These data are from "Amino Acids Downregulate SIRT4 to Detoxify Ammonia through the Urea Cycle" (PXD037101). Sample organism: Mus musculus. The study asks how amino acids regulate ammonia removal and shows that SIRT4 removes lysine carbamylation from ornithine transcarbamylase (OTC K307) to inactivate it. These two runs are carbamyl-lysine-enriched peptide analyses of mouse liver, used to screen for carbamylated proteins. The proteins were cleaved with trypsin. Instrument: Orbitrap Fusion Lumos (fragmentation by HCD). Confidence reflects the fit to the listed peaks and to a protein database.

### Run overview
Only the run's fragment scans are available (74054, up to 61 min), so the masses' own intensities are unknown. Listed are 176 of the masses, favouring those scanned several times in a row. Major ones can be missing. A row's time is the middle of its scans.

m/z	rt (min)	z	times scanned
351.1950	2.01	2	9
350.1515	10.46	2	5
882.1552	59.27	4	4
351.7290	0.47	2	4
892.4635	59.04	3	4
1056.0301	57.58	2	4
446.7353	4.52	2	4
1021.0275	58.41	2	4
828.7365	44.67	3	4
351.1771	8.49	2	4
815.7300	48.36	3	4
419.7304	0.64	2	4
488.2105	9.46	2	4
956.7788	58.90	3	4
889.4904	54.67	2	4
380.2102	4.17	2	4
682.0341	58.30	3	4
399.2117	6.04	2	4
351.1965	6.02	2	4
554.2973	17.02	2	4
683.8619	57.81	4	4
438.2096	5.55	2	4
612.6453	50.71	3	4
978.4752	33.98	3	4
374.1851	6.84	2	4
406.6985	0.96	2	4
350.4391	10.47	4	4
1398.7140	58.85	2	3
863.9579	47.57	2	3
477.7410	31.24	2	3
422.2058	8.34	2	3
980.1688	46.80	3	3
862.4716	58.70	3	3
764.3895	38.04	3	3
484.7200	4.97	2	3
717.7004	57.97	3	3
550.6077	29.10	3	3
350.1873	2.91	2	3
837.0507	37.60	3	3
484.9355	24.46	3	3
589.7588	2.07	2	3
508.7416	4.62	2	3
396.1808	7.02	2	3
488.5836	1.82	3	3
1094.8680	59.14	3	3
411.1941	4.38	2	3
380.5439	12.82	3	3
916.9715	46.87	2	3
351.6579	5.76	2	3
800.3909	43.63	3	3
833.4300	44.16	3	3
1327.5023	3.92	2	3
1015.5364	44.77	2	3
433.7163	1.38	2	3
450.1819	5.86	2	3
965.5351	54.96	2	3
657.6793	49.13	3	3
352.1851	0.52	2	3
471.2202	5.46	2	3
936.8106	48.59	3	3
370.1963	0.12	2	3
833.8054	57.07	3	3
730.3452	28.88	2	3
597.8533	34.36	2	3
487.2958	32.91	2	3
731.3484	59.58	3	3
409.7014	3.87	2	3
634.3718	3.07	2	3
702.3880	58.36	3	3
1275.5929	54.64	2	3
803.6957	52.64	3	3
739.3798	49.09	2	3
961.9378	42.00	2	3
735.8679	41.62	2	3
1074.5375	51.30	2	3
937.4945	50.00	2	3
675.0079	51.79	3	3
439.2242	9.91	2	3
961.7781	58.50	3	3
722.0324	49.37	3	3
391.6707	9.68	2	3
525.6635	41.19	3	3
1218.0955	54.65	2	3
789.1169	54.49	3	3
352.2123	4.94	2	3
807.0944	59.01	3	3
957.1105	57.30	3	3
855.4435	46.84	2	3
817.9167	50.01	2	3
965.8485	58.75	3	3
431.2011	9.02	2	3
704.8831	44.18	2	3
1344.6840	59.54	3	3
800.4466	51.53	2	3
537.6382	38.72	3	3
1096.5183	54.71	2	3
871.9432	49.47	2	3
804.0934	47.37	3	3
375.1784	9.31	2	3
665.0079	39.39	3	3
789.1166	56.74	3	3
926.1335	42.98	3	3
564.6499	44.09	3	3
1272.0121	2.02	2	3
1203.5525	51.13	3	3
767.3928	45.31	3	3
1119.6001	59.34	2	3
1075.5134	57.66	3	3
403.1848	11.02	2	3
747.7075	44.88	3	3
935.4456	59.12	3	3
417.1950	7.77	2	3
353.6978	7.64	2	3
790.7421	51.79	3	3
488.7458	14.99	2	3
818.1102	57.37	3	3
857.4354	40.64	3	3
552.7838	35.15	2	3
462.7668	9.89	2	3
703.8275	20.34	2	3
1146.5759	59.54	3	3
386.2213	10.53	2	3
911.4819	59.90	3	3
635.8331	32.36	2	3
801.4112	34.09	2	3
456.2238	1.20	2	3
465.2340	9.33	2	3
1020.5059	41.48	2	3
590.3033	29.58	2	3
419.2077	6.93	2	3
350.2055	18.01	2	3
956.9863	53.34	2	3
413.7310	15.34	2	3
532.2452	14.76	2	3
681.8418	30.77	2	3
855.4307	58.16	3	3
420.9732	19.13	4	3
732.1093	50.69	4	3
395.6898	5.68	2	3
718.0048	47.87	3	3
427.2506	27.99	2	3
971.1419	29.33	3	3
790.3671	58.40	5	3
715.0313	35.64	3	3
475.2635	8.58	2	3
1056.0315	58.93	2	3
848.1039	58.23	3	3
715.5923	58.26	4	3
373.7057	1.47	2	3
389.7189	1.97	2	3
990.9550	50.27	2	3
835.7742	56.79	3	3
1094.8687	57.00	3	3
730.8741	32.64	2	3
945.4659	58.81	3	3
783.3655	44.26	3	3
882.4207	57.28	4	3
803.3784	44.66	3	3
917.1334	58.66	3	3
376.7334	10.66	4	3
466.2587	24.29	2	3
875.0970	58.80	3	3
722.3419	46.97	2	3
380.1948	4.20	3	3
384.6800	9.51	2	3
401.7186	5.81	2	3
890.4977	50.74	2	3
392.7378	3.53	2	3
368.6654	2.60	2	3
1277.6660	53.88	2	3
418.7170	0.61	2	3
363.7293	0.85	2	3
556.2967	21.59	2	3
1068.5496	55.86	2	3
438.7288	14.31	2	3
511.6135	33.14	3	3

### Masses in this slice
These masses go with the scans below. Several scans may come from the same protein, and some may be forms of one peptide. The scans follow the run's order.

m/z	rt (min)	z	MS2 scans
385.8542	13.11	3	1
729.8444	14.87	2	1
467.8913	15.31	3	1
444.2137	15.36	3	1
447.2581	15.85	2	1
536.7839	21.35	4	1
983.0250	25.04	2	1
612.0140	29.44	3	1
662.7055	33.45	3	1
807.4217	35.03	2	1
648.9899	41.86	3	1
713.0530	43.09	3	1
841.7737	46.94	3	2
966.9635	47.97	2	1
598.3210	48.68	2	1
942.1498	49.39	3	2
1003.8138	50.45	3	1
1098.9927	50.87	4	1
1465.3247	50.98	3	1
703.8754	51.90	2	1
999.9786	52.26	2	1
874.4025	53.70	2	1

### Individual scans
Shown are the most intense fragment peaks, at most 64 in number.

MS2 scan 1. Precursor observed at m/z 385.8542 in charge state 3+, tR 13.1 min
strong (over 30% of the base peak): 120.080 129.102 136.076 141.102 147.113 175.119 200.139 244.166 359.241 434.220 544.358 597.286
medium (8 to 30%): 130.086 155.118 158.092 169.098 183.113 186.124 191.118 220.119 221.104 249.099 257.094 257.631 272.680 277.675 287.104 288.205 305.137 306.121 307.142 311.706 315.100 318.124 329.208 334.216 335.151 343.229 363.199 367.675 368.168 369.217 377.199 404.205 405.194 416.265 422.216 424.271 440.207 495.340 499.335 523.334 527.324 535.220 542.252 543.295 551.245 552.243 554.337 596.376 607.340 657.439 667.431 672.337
Match: QHGVHYVC(cam)R (very strong, 99%)
Protein: Tapasin (Tapbp, Q9R233)
Marked peaks: immonium Y (136.076) | y1-NH3 (158.092) | y1 (175.119) | b2-NH3 (249.099) | b3-H2O (305.137) | b3-NH3 (306.121) | y2-NH3 (318.124) | y2 (335.151) | y5++ (367.675) | b4-H2O (404.205) | b4-NH3 (405.194) | b4 (422.216) | y3 (434.220) | b5-NH3 (542.252) | y4 (597.286)

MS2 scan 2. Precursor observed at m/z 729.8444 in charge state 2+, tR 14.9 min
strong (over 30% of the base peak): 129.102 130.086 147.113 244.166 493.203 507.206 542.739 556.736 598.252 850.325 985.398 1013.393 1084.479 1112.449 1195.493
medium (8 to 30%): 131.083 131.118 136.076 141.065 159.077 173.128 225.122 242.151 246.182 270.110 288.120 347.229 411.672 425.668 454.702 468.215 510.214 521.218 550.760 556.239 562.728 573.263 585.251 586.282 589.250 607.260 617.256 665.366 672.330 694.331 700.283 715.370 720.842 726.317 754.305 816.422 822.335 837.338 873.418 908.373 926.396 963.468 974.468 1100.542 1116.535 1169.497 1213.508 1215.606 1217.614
Match: ASEAHC(cam)H(cam)YVTVK (strong, 85%); or anything else (very weak, 15%)
Protein: Peroxisomal acyl-coenzyme A oxidase 1 (Acox1, Q9R0H0)
Marked peaks: y1-H2O (129.102) | y1-NH3 (130.086) | a2 (131.083) | immonium Y (136.076) | b2-H2O (141.065) | y1 (147.113) | b2 (159.077) | y2 (246.182) | b3-H2O (270.110) | b3 (288.120) | y3 (347.229) | b7++ (425.668) | b8++ (507.206) | y8++ (550.760) | b9++ (556.736) | y9++ (586.282) | b10-H2O++ (598.252) | b10++ (607.260) | int C(cam)H(cam)YV (617.256) | y11++ (694.331) | parent-H2O++ (720.842) | a7 (822.335) | b7 (850.325) | y7 (963.468) | a8 (985.398) | b8 (1013.393) | y8 (1100.542) | b9 (1112.449) | b10-H2O (1195.493) | b10 (1213.508)

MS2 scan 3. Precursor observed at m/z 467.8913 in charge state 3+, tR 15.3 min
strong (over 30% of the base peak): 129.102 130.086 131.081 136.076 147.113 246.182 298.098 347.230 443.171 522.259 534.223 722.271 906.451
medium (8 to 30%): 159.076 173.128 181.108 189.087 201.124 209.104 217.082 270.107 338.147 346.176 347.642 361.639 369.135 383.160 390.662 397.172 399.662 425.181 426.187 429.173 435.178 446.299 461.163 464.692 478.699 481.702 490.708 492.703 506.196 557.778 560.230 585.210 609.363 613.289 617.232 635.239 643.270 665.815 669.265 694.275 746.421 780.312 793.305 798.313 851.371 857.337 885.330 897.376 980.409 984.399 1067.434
Against scan 2, this peptide measures about 57.02 Da lighter. The peaks in common include scan 2's b2, y1, y2 and y3. Shifted by that mass, divided by the ion's charge: scan 2's b7 to 793.305, y7 to 906.451, y8++ to 522.259, y9++ to 557.778, y11++ to 665.815.
Match: ASEAHC(cam)HYVTVK (very strong, 99%)
Protein: Peroxisomal acyl-coenzyme A oxidase 1 (Acox1, Q9R0H0)
Marked peaks: y1-H2O (129.102) | y1-NH3 (130.086) | a2 (131.081) | immonium Y (136.076) | y1 (147.113) | b2 (159.076) | int VT-CO (173.128) | int AH-CO (181.108) | int SE-CO (189.087) | int VT (201.124) | int AH (209.104) | int SE (217.082) | y2 (246.182) | b3-H2O (270.107) | int HC(cam) (298.098) | int EAH (338.147) | y3 (347.230) | int AHC(cam) (369.135) | int SEAH (425.181) | y4 (446.299) | int C(cam)HY (461.163) | int AHC(cam)H (506.196) | y8++ (522.259) | y9++ (557.778) | int C(cam)HYV (560.230) | y5 (609.363) | y10-H2O++ (613.289) | y11++ (665.815) | y6 (746.421) | b7 (793.305) | y7 (906.451)

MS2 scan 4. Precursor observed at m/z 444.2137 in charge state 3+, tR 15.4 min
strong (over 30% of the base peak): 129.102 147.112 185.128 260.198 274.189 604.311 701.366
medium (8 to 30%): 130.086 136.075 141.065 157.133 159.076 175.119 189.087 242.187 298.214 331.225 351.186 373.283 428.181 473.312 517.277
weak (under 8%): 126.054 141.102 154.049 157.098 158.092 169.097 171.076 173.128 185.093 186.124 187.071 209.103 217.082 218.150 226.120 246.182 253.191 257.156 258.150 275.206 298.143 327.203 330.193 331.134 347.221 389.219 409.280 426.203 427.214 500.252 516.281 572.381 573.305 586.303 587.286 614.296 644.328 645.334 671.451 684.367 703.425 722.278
Match: none found

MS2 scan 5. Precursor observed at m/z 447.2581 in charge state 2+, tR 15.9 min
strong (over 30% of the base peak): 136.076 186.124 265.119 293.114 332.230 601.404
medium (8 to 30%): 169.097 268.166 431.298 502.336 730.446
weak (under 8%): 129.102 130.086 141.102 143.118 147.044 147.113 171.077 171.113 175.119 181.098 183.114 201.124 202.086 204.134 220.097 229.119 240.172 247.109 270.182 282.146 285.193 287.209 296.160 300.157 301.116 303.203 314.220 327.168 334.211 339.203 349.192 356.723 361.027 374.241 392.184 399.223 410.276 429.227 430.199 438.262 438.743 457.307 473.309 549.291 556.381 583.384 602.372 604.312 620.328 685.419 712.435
Match: YEVAVK(cam)K (moderate, 75%); or anything else (very weak, 25%)
Protein: Peroxisomal acyl-coenzyme A oxidase 1 (Acox1, Q9R0H0), if the peptide is right
Marked peaks: y1-H2O (129.102) | y1-NH3 (130.086) | immonium Y (136.076) | int VA-CO (143.118) | y1 (147.113) | int VA (171.113) | int EV-CO (201.124) | int EV (229.119) | a2 (265.119) | int VAV (270.182) | int EVA-H2O (282.146) | int VK(cam) (285.193) | b2 (293.114) | int EVA (300.157) | y2-H2O (314.220) | y2 (332.230) | y6-H2O++ (356.723) | b3 (392.184) | int EVAV (399.223) | y3 (431.298) | parent-NH3++ (438.743) | y4 (502.336) | y5 (601.404) | y6-H2O (712.435) | y6 (730.446)

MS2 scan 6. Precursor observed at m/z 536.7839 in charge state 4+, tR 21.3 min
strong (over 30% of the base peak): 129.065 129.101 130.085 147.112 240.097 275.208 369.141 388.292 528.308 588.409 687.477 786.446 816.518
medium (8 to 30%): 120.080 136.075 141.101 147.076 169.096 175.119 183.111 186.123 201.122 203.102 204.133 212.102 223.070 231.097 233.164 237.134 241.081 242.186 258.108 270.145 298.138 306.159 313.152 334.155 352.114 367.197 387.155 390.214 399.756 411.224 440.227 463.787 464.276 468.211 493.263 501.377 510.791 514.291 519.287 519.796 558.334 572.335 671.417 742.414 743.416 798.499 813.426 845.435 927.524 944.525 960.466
Match: TEVHESYYK(cam)HLKPLQSK (very weak, 15%); or TEVHESYYKHLK(cam)PLQSK (very weak, 15%); or anything else (moderate, 70%)
Protein: Peroxisomal acyl-coenzyme A oxidase 1 (Acox1, Q9R0H0), if the peptide is right
Marked peaks (first sequence): y1-H2O (129.101) | y1-NH3 (130.085) | immonium Y (136.075) | y1 (147.112) | a2 (203.102) | b2 (231.097) | y5 (572.335)

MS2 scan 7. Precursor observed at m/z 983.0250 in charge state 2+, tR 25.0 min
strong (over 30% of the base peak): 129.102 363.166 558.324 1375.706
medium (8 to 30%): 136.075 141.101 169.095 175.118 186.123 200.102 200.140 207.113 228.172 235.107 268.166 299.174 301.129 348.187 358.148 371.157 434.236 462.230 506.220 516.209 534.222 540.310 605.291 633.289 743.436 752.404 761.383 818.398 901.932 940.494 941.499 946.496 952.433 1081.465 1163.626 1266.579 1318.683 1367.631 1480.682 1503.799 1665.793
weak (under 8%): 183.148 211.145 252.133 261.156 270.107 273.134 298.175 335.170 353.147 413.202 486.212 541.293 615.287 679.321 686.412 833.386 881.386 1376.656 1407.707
Match: YAQVKPDGTYVK(cam)PLSNK (moderate, 70%); or anything else (very weak, 30%)
Protein: Peroxisomal acyl-coenzyme A oxidase 1 (Acox1, Q9R0H0), if the peptide is right
Marked peaks: y1-H2O (129.102) | immonium Y (136.075) | int AQ (200.102) | a2 (207.113) | b2 (235.107) | y2 (261.156) | int PDG (270.107) | int PLS (298.175) | a3 (335.170) | y3 (348.187) | b3 (363.166) | a4 (434.236) | b4 (462.230) | y5-H2O (540.310) | y5-NH3 (541.293) | y5 (558.324) | y6 (743.436) | y13++ (752.404) | y10 (1163.626) | y12 (1375.706) | b12 (1407.707) | y13 (1503.799)

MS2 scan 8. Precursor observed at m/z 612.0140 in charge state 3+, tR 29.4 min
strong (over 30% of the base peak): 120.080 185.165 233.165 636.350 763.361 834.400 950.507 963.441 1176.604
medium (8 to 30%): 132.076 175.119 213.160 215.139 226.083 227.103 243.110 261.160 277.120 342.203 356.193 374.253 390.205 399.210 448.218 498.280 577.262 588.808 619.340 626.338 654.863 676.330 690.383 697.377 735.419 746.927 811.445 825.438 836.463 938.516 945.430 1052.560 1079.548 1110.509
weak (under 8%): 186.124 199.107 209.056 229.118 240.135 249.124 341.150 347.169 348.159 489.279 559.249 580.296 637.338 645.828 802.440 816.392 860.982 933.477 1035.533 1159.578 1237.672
Match: LVEIAAK(cam)NLQAQVSHR (strong, 90%)
Protein: Peroxisomal acyl-coenzyme A oxidase 1 (Acox1, Q9R0H0)
Marked peaks: y1 (175.119) | a2 (185.165) | b2 (213.160) | b3 (342.203) | int NLQ (356.193) | y3 (399.210) | y4 (498.280) | y10++ (619.340) | y5 (626.338) | y11++ (654.863) | y12++ (690.383) | y6 (697.377) | y13++ (746.927) | y14-H2O++ (802.440) | y14++ (811.445) | y7 (825.438) | y15++ (860.982) | y8 (938.516) | y9-NH3 (1035.533) | y9 (1052.560) | y10 (1237.672)

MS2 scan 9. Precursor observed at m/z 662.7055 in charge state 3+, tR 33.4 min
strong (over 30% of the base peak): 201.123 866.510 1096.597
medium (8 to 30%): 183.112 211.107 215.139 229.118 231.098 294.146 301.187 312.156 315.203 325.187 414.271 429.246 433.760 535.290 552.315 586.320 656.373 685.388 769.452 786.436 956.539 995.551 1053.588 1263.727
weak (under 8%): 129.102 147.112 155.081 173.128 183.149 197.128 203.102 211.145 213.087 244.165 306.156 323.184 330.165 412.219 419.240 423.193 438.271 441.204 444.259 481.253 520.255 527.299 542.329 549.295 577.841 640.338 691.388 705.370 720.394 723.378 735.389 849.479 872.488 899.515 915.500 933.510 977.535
Match: EIGTHK(cam)PLPGITVGDIGPK (moderate, 70%); or anything else (very weak, 30%)
Protein: Peroxisomal acyl-coenzyme A oxidase 1 (Acox1, Q9R0H0), if the peptide is right
Marked peaks: y1-H2O (129.102) | y1 (147.112) | a2 (215.139) | y2 (244.165) | y3 (301.187) | y4 (414.271) | int GTHK(cam) (481.253) | b5-H2O (520.255) | y11++ (527.299) | b10-H2O++ (535.290) | y6 (586.320) | y7 (685.388) | b6-H2O (705.370) | b14-H2O++ (720.394) | b6 (723.378) | y8 (786.436) | y17++ (872.488) | y9 (899.515) | b8-H2O (915.500) | b8 (933.510) | y10 (956.539) | y11 (1053.588) | y13 (1263.727)

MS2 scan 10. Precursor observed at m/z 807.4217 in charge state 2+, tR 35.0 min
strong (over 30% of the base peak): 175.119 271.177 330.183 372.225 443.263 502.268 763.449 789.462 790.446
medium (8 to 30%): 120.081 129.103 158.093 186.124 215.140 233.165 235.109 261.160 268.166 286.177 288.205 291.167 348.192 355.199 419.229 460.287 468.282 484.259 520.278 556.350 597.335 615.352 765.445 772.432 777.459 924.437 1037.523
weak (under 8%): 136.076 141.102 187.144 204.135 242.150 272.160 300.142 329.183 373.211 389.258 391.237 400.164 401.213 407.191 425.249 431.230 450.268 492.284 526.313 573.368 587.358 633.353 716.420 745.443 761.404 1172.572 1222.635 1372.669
Match: FLMK(cam)IYDQVQSGK (weak, 40%); or anything else (weak, 60%)
Protein: Peroxisomal acyl-coenzyme A oxidase 1 (Acox1, Q9R0H0), if the peptide is right
Marked peaks: immonium F (120.081) | y1-H2O (129.103) | immonium Y (136.076) | y2-H2O (186.124) | y2 (204.135) | a2 (233.165) | b2 (261.160) | y3 (291.167) | y4-H2O (401.213) | y4 (419.229) | y8 (924.437) | y9 (1037.523) | y10 (1222.635)

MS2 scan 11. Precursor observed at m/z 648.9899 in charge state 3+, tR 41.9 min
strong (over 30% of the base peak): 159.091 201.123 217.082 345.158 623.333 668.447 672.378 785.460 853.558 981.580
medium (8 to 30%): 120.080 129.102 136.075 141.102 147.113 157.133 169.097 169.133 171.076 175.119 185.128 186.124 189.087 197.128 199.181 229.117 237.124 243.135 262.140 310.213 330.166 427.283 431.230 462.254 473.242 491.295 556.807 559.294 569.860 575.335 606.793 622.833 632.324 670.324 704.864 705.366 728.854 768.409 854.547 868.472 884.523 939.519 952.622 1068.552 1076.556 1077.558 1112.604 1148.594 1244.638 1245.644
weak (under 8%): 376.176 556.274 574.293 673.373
Match: K(cam)SMAASGNLGHTPFLDEL (very weak, 35%); or anything else (moderate, 65%)
Protein: Cytochrome b-c1 complex subunit 2, mitochondrial (Uqcrc2, Q9DB77), if the peptide is right
Marked peaks: immonium F (120.080) | b4-H2O++ (229.117) | y2-H2O (243.135) | y3 (376.176) | b11++ (556.274) | b12++ (606.793) | b14++ (728.854)

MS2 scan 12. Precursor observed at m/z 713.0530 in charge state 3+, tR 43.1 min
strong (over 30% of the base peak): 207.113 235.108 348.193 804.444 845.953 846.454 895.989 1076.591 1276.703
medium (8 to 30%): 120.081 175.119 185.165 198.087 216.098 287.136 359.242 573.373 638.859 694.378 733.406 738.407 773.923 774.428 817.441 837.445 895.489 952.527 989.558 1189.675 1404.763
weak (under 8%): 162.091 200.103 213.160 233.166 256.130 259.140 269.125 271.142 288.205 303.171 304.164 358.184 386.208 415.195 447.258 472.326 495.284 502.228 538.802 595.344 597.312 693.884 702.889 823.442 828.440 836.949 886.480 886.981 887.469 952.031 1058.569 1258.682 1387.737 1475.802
Match: SFLVGSAAQSLSK(cam)AC(cam)TIAIR (strong, 90%)
Protein: Peroxisomal acyl-coenzyme A oxidase 1 (Acox1, Q9R0H0)
Marked peaks: immonium F (120.081) | y1 (175.119) | int LV-CO (185.165) | int QS-H2O (198.087) | int AQ (200.103) | a2 (207.113) | int LV (213.160) | int QS (216.098) | b2 (235.108) | int AQS-H2O (269.125) | int AAQ (271.142) | int AQS (287.136) | y2 (288.205) | b3 (348.193) | y3 (359.242) | b4 (447.258) | y4 (472.326) | y8++ (495.284) | y9++ (538.802) | y5 (573.373) | y10++ (595.344) | y11++ (638.859) | b14++ (702.889) | y6 (733.406) | y13++ (738.407) | y14++ (773.923) | y14++ iso1 (774.428) | y7 (804.444) | y15++ (817.441) | y16-H2O++ (836.949) | y16-NH3++ (837.445) | y16++ (845.953) | y16++ iso1 (846.454) | y17-H2O++ (886.480) | y17-NH3++ (886.981) | y17++ (895.489) | y17++ iso1 (895.989) | y18++ (952.031) | y18++ iso1 (952.527) | y8 (989.558) | y9 (1076.591) | y10 (1189.675) | y11 (1276.703) | b14-NH3 (1387.737) | b14 (1404.763) | y13 (1475.802)

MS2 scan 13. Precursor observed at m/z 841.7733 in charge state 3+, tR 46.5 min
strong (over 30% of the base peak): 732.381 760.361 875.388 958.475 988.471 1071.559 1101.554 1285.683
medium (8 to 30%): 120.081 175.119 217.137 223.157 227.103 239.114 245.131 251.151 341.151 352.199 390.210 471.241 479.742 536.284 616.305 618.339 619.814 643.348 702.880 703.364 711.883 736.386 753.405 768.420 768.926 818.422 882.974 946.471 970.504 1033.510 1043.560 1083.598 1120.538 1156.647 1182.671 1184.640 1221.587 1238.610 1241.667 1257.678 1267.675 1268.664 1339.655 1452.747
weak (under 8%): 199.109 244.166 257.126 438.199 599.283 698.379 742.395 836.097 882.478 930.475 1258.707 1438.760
Match: RAAATFNPELITHILDGSPENTR (very strong, 99%)
Protein: Peroxisomal acyl-coenzyme A oxidase 1 (Acox1, Q9R0H0)
Marked peaks: immonium F (120.081) | y1 (175.119) | int PE-CO (199.109) | int HI-CO (223.157) | int PE (227.103) | int TH (239.114) | int HI (251.151) | int ITH (352.199) | y3 (390.210) | y8++ (438.199) | b9++ (479.742) | b10++ (536.284) | y5-NH3 (599.283) | y5 (616.305) | b6 (618.339) | y11++ (619.814) | b12++ (643.348) | b13-H2O++ (702.880) | b13-NH3++ (703.364) | b13++ (711.883) | b7 (732.381) | y7 (760.361) | b14++ (768.420) | b14++ iso1 (768.926) | parent-NH3+++ (836.097) | y8 (875.388) | b16++ (882.478) | b16++ iso1 (882.974) | a9 (930.475) | b9 (958.475) | y9 (988.471) | a10 (1043.560) | b10 (1071.559) | y10 (1101.554) | a11 (1156.647) | b11 (1184.640) | y11-NH3 (1221.587) | y11 (1238.610) | b12-H2O (1267.675) | b12-NH3 (1268.664) | b12 (1285.683) | y12 (1339.655) | y13 (1452.747)

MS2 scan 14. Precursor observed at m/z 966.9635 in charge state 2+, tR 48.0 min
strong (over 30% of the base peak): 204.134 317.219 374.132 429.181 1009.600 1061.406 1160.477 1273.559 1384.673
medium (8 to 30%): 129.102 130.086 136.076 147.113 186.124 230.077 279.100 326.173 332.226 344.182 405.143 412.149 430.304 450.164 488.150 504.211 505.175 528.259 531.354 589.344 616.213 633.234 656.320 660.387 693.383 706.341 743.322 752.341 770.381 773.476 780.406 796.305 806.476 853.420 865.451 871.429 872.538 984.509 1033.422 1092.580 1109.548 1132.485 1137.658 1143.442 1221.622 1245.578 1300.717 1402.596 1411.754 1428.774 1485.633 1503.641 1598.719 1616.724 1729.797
Match: YDGNVYENLFEWAK(cam)K (weak, 40%); or anything else (weak, 60%)
Protein: Peroxisomal acyl-coenzyme A oxidase 1 (Acox1, Q9R0H0), if the peptide is right
Marked peaks: y1-H2O (129.102) | y1-NH3 (130.086) | immonium Y (136.076) | y1 (147.113) | b2 (279.100) | y2 (332.226) | b4 (450.164) | y4 (589.344) | y6 (865.451) | y8 (1092.580) | y9 (1221.622) | y10 (1384.673)

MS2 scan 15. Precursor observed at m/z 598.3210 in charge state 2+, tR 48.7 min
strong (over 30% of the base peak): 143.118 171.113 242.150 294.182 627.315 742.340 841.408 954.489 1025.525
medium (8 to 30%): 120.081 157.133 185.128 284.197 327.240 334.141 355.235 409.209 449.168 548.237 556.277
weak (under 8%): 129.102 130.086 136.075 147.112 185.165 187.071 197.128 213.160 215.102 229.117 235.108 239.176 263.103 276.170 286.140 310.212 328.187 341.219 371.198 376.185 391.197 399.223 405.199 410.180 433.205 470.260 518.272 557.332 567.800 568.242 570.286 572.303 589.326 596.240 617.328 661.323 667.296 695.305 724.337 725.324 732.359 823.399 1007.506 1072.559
Match: AVALVDAFDFK (very strong, 99%)
Protein: Peroxisomal acyl-coenzyme A oxidase 1 (Acox1, Q9R0H0)
Marked peaks: immonium F (120.081) | y1-H2O (129.102) | y1-NH3 (130.086) | a2 (143.118) | y1 (147.112) | int AL-CO (157.133) | b2 (171.113) | int AL (185.128) | int LV-CO (185.165) | int DA (187.071) | int LV (213.160) | int VD (215.102) | int FD-CO (235.108) | b3 (242.150) | int FD (263.103) | y2-H2O (276.170) | int VAL (284.197) | int VDA (286.140) | y2 (294.182) | a4 (327.240) | int LVD (328.187) | int DAF (334.141) | b4 (355.235) | y3-H2O (391.197) | int ALVD (399.223) | y3 (409.209) | int VDAF (433.205) | int DAFD (449.168) | y4 (556.277) | y5 (627.315) | y6-H2O (724.337) | y6 (742.340) | y7-H2O (823.399) | y7 (841.408) | y8 (954.489) | y9 (1025.525)

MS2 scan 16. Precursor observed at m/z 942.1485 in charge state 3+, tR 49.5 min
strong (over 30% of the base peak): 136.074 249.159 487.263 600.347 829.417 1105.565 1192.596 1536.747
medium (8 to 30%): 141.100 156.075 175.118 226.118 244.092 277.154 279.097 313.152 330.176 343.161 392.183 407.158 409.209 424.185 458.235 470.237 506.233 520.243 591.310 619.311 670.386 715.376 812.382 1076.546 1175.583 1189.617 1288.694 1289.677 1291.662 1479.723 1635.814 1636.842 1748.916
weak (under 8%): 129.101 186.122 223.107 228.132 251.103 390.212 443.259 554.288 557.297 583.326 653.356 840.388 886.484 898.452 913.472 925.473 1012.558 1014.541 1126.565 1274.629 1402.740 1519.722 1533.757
Match: IYDQVQSGK(cam)LVGGMVSYLNDLPSQR (moderate, 70%); or anything else (very weak, 30%)
Protein: Peroxisomal acyl-coenzyme A oxidase 1 (Acox1, Q9R0H0), if the peptide is right
Marked peaks: immonium Y (136.074) | y1 (175.118) | int SY-CO (223.107) | int DQ (244.092) | a2 (249.159) | int SY (251.103) | b2 (277.154) | int YD (279.097) | int PSQ (313.152) | int SGK(cam) (330.176) | int DQV (343.161) | y3 (390.212) | b3 (392.183) | int YDQ (407.158) | int SGK(cam)L (443.259) | int QSGK(cam) (458.235) | y4-NH3 (470.237) | y4 (487.263) | b4 (520.243) | y5-NH3 (583.326) | a5 (591.310) | y5 (600.347) | b5 (619.311) | y6 (715.376) | y7-NH3 (812.382) | y7 (829.417) | y8-NH3 (925.473) | b9 (1076.546) | y9 (1105.565) | y10-NH3 (1175.583) | b10 (1189.617) | y10 (1192.596) | y23++ (1274.629) | b11 (1288.694) | y11 (1291.662) | b13 (1402.740) | y13 (1479.723) | y14-NH3 (1519.722) | b14 (1533.757) | y14 (1536.747) | y15 (1635.814) | y16 (1748.916)

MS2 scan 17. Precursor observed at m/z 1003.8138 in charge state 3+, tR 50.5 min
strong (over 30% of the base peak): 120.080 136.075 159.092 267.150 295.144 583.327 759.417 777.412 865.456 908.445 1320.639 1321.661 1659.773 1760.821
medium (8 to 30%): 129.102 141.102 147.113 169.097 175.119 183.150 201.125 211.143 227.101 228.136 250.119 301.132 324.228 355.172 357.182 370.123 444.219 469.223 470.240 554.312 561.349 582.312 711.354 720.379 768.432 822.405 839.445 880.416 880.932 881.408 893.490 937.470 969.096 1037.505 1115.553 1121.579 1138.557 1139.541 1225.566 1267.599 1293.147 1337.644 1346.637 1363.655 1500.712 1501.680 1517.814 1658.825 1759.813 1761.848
Match: FFMPAWNLEITGTYAQTEMGHGTHLR via the M+1 peak (strong, 90%)
Protein: a variant or close relative of Peroxisomal acyl-coenzyme A oxidase 1 (Acox1, Q9R0H0)
Marked peaks: immonium F (120.080) | immonium Y (136.075) | immonium W (159.092) | y1 (175.119) | a2 (267.150) | b2 (295.144) | int PAWN (469.223) | y5 (583.327) | y6 (720.379) | y7 (777.412) | y16++ (880.416) | y8 (908.445) | y9 (1037.505) | y10 (1138.557) | y12 (1337.644) | y13 (1500.712) | y16 (1759.813) | y16 iso1 (1760.821)

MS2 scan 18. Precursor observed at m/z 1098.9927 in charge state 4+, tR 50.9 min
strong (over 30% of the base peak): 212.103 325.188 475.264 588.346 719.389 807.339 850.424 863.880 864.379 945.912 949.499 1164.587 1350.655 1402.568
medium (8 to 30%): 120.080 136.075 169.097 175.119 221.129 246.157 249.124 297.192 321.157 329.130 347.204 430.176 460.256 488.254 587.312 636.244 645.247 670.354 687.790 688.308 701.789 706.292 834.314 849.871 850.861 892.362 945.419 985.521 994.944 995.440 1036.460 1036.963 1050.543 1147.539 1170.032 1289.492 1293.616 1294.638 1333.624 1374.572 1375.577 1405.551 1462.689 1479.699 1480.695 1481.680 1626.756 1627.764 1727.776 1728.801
Match: MAC(cam)GGHGYSHSSGIPNIYVTFTPAC(cam)TFEGENTVMMLQTAR (very strong, 99%)
Protein: Peroxisomal acyl-coenzyme A oxidase 1 (Acox1, Q9R0H0)
Marked peaks: immonium F (120.080) | immonium Y (136.075) | int PA (169.097) | y1 (175.119) | int PN (212.103) | int TF-CO (221.129) | y2 (246.157) | int TF (249.124) | int IPN (325.188) | int PAC(cam) (329.130) | y3 (347.204) | int TPAC(cam) (430.176) | y4 (475.264) | int PNIY (488.254) | y5 (588.346) | b13-H2O++ (636.244) | b13++ (645.247) | b14++ (701.789) | int PAC(cam)TFE (706.292) | y6 (719.389) | b16++ (807.339) | b8 (834.314) | y7 (850.424) | b17++ (863.880) | b17++ iso1 (864.379) | b18++ (945.419) | y8 (949.499) | b19++ (994.944) | b19++ iso1 (995.440) | b20-H2O++ (1036.460) | b20-NH3++ (1036.963) | y9 (1050.543) | y10 (1164.587) | b13 (1289.492) | y11 (1293.616) | y12-NH3 (1333.624) | y12 (1350.655) | a14 (1374.572) | b26-NH3++ (1375.577) | b14 (1402.568) | y13-NH3 (1462.689) | y13 (1479.699) | y13 iso1 (1480.695) | y14 (1626.756) | y14 iso1 (1627.764)

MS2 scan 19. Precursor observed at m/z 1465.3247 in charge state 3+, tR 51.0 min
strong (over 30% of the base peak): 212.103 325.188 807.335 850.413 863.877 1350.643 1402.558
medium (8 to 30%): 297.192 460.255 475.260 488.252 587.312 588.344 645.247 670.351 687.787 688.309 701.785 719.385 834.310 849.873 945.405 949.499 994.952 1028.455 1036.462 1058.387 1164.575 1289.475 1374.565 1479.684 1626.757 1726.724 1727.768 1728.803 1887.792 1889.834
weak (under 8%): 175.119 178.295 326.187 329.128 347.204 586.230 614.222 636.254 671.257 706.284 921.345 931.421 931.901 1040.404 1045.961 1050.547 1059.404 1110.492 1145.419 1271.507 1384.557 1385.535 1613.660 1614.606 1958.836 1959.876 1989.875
Match: MAC(cam)GGHGYSHSSGIPNIYVTFTPAC(cam)TFEGENTVMMLQTAR via the M+1 peak (very strong, 99%)
Protein: Peroxisomal acyl-coenzyme A oxidase 1 (Acox1, Q9R0H0)
Marked peaks: y1 (175.119) | int PN (212.103) | int IPN (325.188) | int PAC(cam) (329.128) | y3 (347.204) | y4 (475.260) | int PNIY (488.252) | y5 (588.344) | b6 (614.222) | b13++ (645.247) | b14++ (701.785) | int PAC(cam)TFE (706.284) | y6 (719.385) | b16++ (807.335) | b8 (834.310) | y7 (850.413) | b17++ (863.877) | b9 (921.345) | b18++ (945.405) | y8 (949.499) | b19++ (994.952) | y18++ (1028.455) | b20-H2O++ (1036.462) | y9 (1050.547) | b10 (1058.387) | b21-NH3++ (1110.492) | b11 (1145.419) | y10 (1164.575) | b13 (1289.475) | y12 (1350.643) | a14 (1374.565) | b14-H2O (1384.557) | b14 (1402.558) | y13 (1479.684) | b16 (1613.660) | y14 (1626.757) | b17 (1726.724) | b18 (1889.834) | b36++ (1959.876)

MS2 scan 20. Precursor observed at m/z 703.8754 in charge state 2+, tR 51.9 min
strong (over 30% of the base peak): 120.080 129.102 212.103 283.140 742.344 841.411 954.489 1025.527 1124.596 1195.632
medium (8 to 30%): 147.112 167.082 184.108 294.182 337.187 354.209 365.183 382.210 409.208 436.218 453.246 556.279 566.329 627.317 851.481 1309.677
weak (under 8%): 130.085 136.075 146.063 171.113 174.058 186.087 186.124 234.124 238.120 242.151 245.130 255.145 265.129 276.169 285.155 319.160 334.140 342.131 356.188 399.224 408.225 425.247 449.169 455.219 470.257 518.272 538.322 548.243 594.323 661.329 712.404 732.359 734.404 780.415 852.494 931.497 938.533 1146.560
Compared with scan 15, the neutral mass is about 211.11 Da heavier. Shared peaks include scan 15's y2, y3, y4, y5, y6, y7, y8 and y9.
Match: PNAVALVDAFDFK (strong, 90%)
Protein: Peroxisomal acyl-coenzyme A oxidase 1 (Acox1, Q9R0H0)
Marked peaks: immonium F (120.080) | y1-H2O (129.102) | y1-NH3 (130.085) | y1 (147.112) | int AV (171.113) | a2 (184.108) | int NA (186.087) | b2 (212.103) | int AVA (242.151) | a3 (255.145) | b3-H2O (265.129) | y2-H2O (276.169) | b3 (283.140) | int NAV (285.155) | y2 (294.182) | int DAF (334.140) | b4-NH3 (365.183) | b4 (382.210) | int ALVD (399.224) | y3 (409.208) | b5-NH3 (436.218) | int DAFD (449.169) | b5 (453.246) | y4 (556.279) | b6 (566.329) | y5 (627.317) | y6 (742.344) | b8 (780.415) | y7 (841.411) | y8 (954.489) | y9 (1025.527) | y10 (1124.596) | y11 (1195.632) | y12 (1309.677)

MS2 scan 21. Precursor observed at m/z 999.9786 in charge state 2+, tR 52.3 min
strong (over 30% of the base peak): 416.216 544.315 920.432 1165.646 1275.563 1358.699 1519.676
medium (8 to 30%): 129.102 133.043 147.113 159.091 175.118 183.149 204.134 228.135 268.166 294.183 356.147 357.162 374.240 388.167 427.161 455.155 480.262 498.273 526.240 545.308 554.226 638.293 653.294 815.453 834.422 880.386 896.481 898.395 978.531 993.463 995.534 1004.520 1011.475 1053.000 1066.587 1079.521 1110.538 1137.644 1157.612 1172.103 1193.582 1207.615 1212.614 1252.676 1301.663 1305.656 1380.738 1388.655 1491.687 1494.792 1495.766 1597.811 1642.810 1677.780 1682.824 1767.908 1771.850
Match: MREFGIADPEEIMWFK (strong, 90%)
Protein: Peroxisomal acyl-coenzyme A oxidase 1 (Acox1, Q9R0H0)
Marked peaks: y1-H2O (129.102) | y1 (147.113) | immonium W (159.091) | y2 (294.183) | int PEE (356.147) | y3 (480.262) | b11++ (638.293) | b8 (920.432) | y8 (1079.521) | b11 (1275.563) | b12 (1388.655) | b13 (1519.676)

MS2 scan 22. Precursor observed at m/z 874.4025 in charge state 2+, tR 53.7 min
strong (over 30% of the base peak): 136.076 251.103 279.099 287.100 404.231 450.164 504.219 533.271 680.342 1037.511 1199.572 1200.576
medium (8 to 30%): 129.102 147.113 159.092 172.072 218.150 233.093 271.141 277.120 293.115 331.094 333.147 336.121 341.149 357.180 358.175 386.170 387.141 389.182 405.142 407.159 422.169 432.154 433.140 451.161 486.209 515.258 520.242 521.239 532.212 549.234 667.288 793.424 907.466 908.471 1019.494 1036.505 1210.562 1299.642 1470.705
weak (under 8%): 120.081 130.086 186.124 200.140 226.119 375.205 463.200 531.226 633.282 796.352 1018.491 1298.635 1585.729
Match: YDGNVYENLFEWAK (very strong, 99%)
Protein: Peroxisomal acyl-coenzyme A oxidase 1 (Acox1, Q9R0H0)
Marked peaks: immonium F (120.081) | y1-H2O (129.102) | y1-NH3 (130.086) | immonium Y (136.076) | y1 (147.113) | immonium W (159.092) | int GN (172.072) | y2-H2O (200.140) | y2 (218.150) | a2 (251.103) | int GNV (271.141) | int FE (277.120) | b2 (279.099) | int DGN (287.100) | int YE (293.115) | b3 (336.121) | int ENL (357.180) | int NLF (375.205) | int DGNV (386.170) | y3 (404.231) | int YEN (407.159) | a4 (422.169) | b4-H2O (432.154) | b4-NH3 (433.140) | b4 (450.164) | int FEW (463.200) | y4-H2O (515.258) | int YENL (520.242) | a5 (521.239) | b5-H2O (531.226) | b5-NH3 (532.212) | y4 (533.271) | b5 (549.234) | y5 (680.342) | y6 (793.424) | y7 (907.466) | y7 iso1 (908.471) | y8-H2O (1018.491) | y8-NH3 (1019.494) | y8 (1036.505) | y9 (1199.572) | y10 (1298.635)

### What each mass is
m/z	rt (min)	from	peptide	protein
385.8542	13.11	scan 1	QHGVHYVC(cam)R	Tapbp
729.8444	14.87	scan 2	ASEAHC(cam)H(cam)YVTVK	Acox1
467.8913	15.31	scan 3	ASEAHC(cam)HYVTVK	Acox1
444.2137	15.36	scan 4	no label	-
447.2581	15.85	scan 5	YEVAVK(cam)K (uncertain)	Acox1, if the peptide is right
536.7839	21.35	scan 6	TEVHESYYK(cam)HLKPLQSK (only a guess)	Acox1, if the peptide is right
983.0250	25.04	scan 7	YAQVKPDGTYVK(cam)PLSNK (uncertain)	Acox1, if the peptide is right
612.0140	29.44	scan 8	LVEIAAK(cam)NLQAQVSHR	Acox1
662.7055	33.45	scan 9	EIGTHK(cam)PLPGITVGDIGPK (uncertain)	Acox1, if the peptide is right
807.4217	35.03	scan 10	FLMK(cam)IYDQVQSGK (only a guess)	Acox1, if the peptide is right
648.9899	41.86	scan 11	K(cam)SMAASGNLGHTPFLDEL (only a guess)	Uqcrc2, if the peptide is right
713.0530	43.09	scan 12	SFLVGSAAQSLSK(cam)AC(cam)TIAIR	Acox1
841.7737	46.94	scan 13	RAAATFNPELITHILDGSPENTR	Acox1
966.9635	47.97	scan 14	YDGNVYENLFEWAK(cam)K (only a guess)	Acox1, if the peptide is right
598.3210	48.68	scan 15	AVALVDAFDFK	Acox1
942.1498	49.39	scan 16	IYDQVQSGK(cam)LVGGMVSYLNDLPSQR (uncertain)	Acox1, if the peptide is right
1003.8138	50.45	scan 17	FFMPAWNLEITGTYAQTEMGHGTHLR via the M+1 peak	a variant or close relative of Acox1
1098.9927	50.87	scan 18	MAC(cam)GGHGYSHSSGIPNIYVTFTPAC(cam)TFEGENTVMMLQTAR	Acox1
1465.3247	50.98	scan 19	MAC(cam)GGHGYSHSSGIPNIYVTFTPAC(cam)TFEGENTVMMLQTAR via the M+1 peak	Acox1
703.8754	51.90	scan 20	PNAVALVDAFDFK	Acox1
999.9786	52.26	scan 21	MREFGIADPEEIMWFK	Acox1
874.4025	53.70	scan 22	YDGNVYENLFEWAK	Acox1

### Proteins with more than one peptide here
- Scans 2, 3, 8, 12, 13, 15, 17, 18, 19, 20, 21 and 22: 10 peptides of Peroxisomal acyl-coenzyme A oxidase 1 (Acox1, Q9R0H0) or of its close relatives. Scans 5, 6, 7, 9, 10, 14 and 16 may belong here too.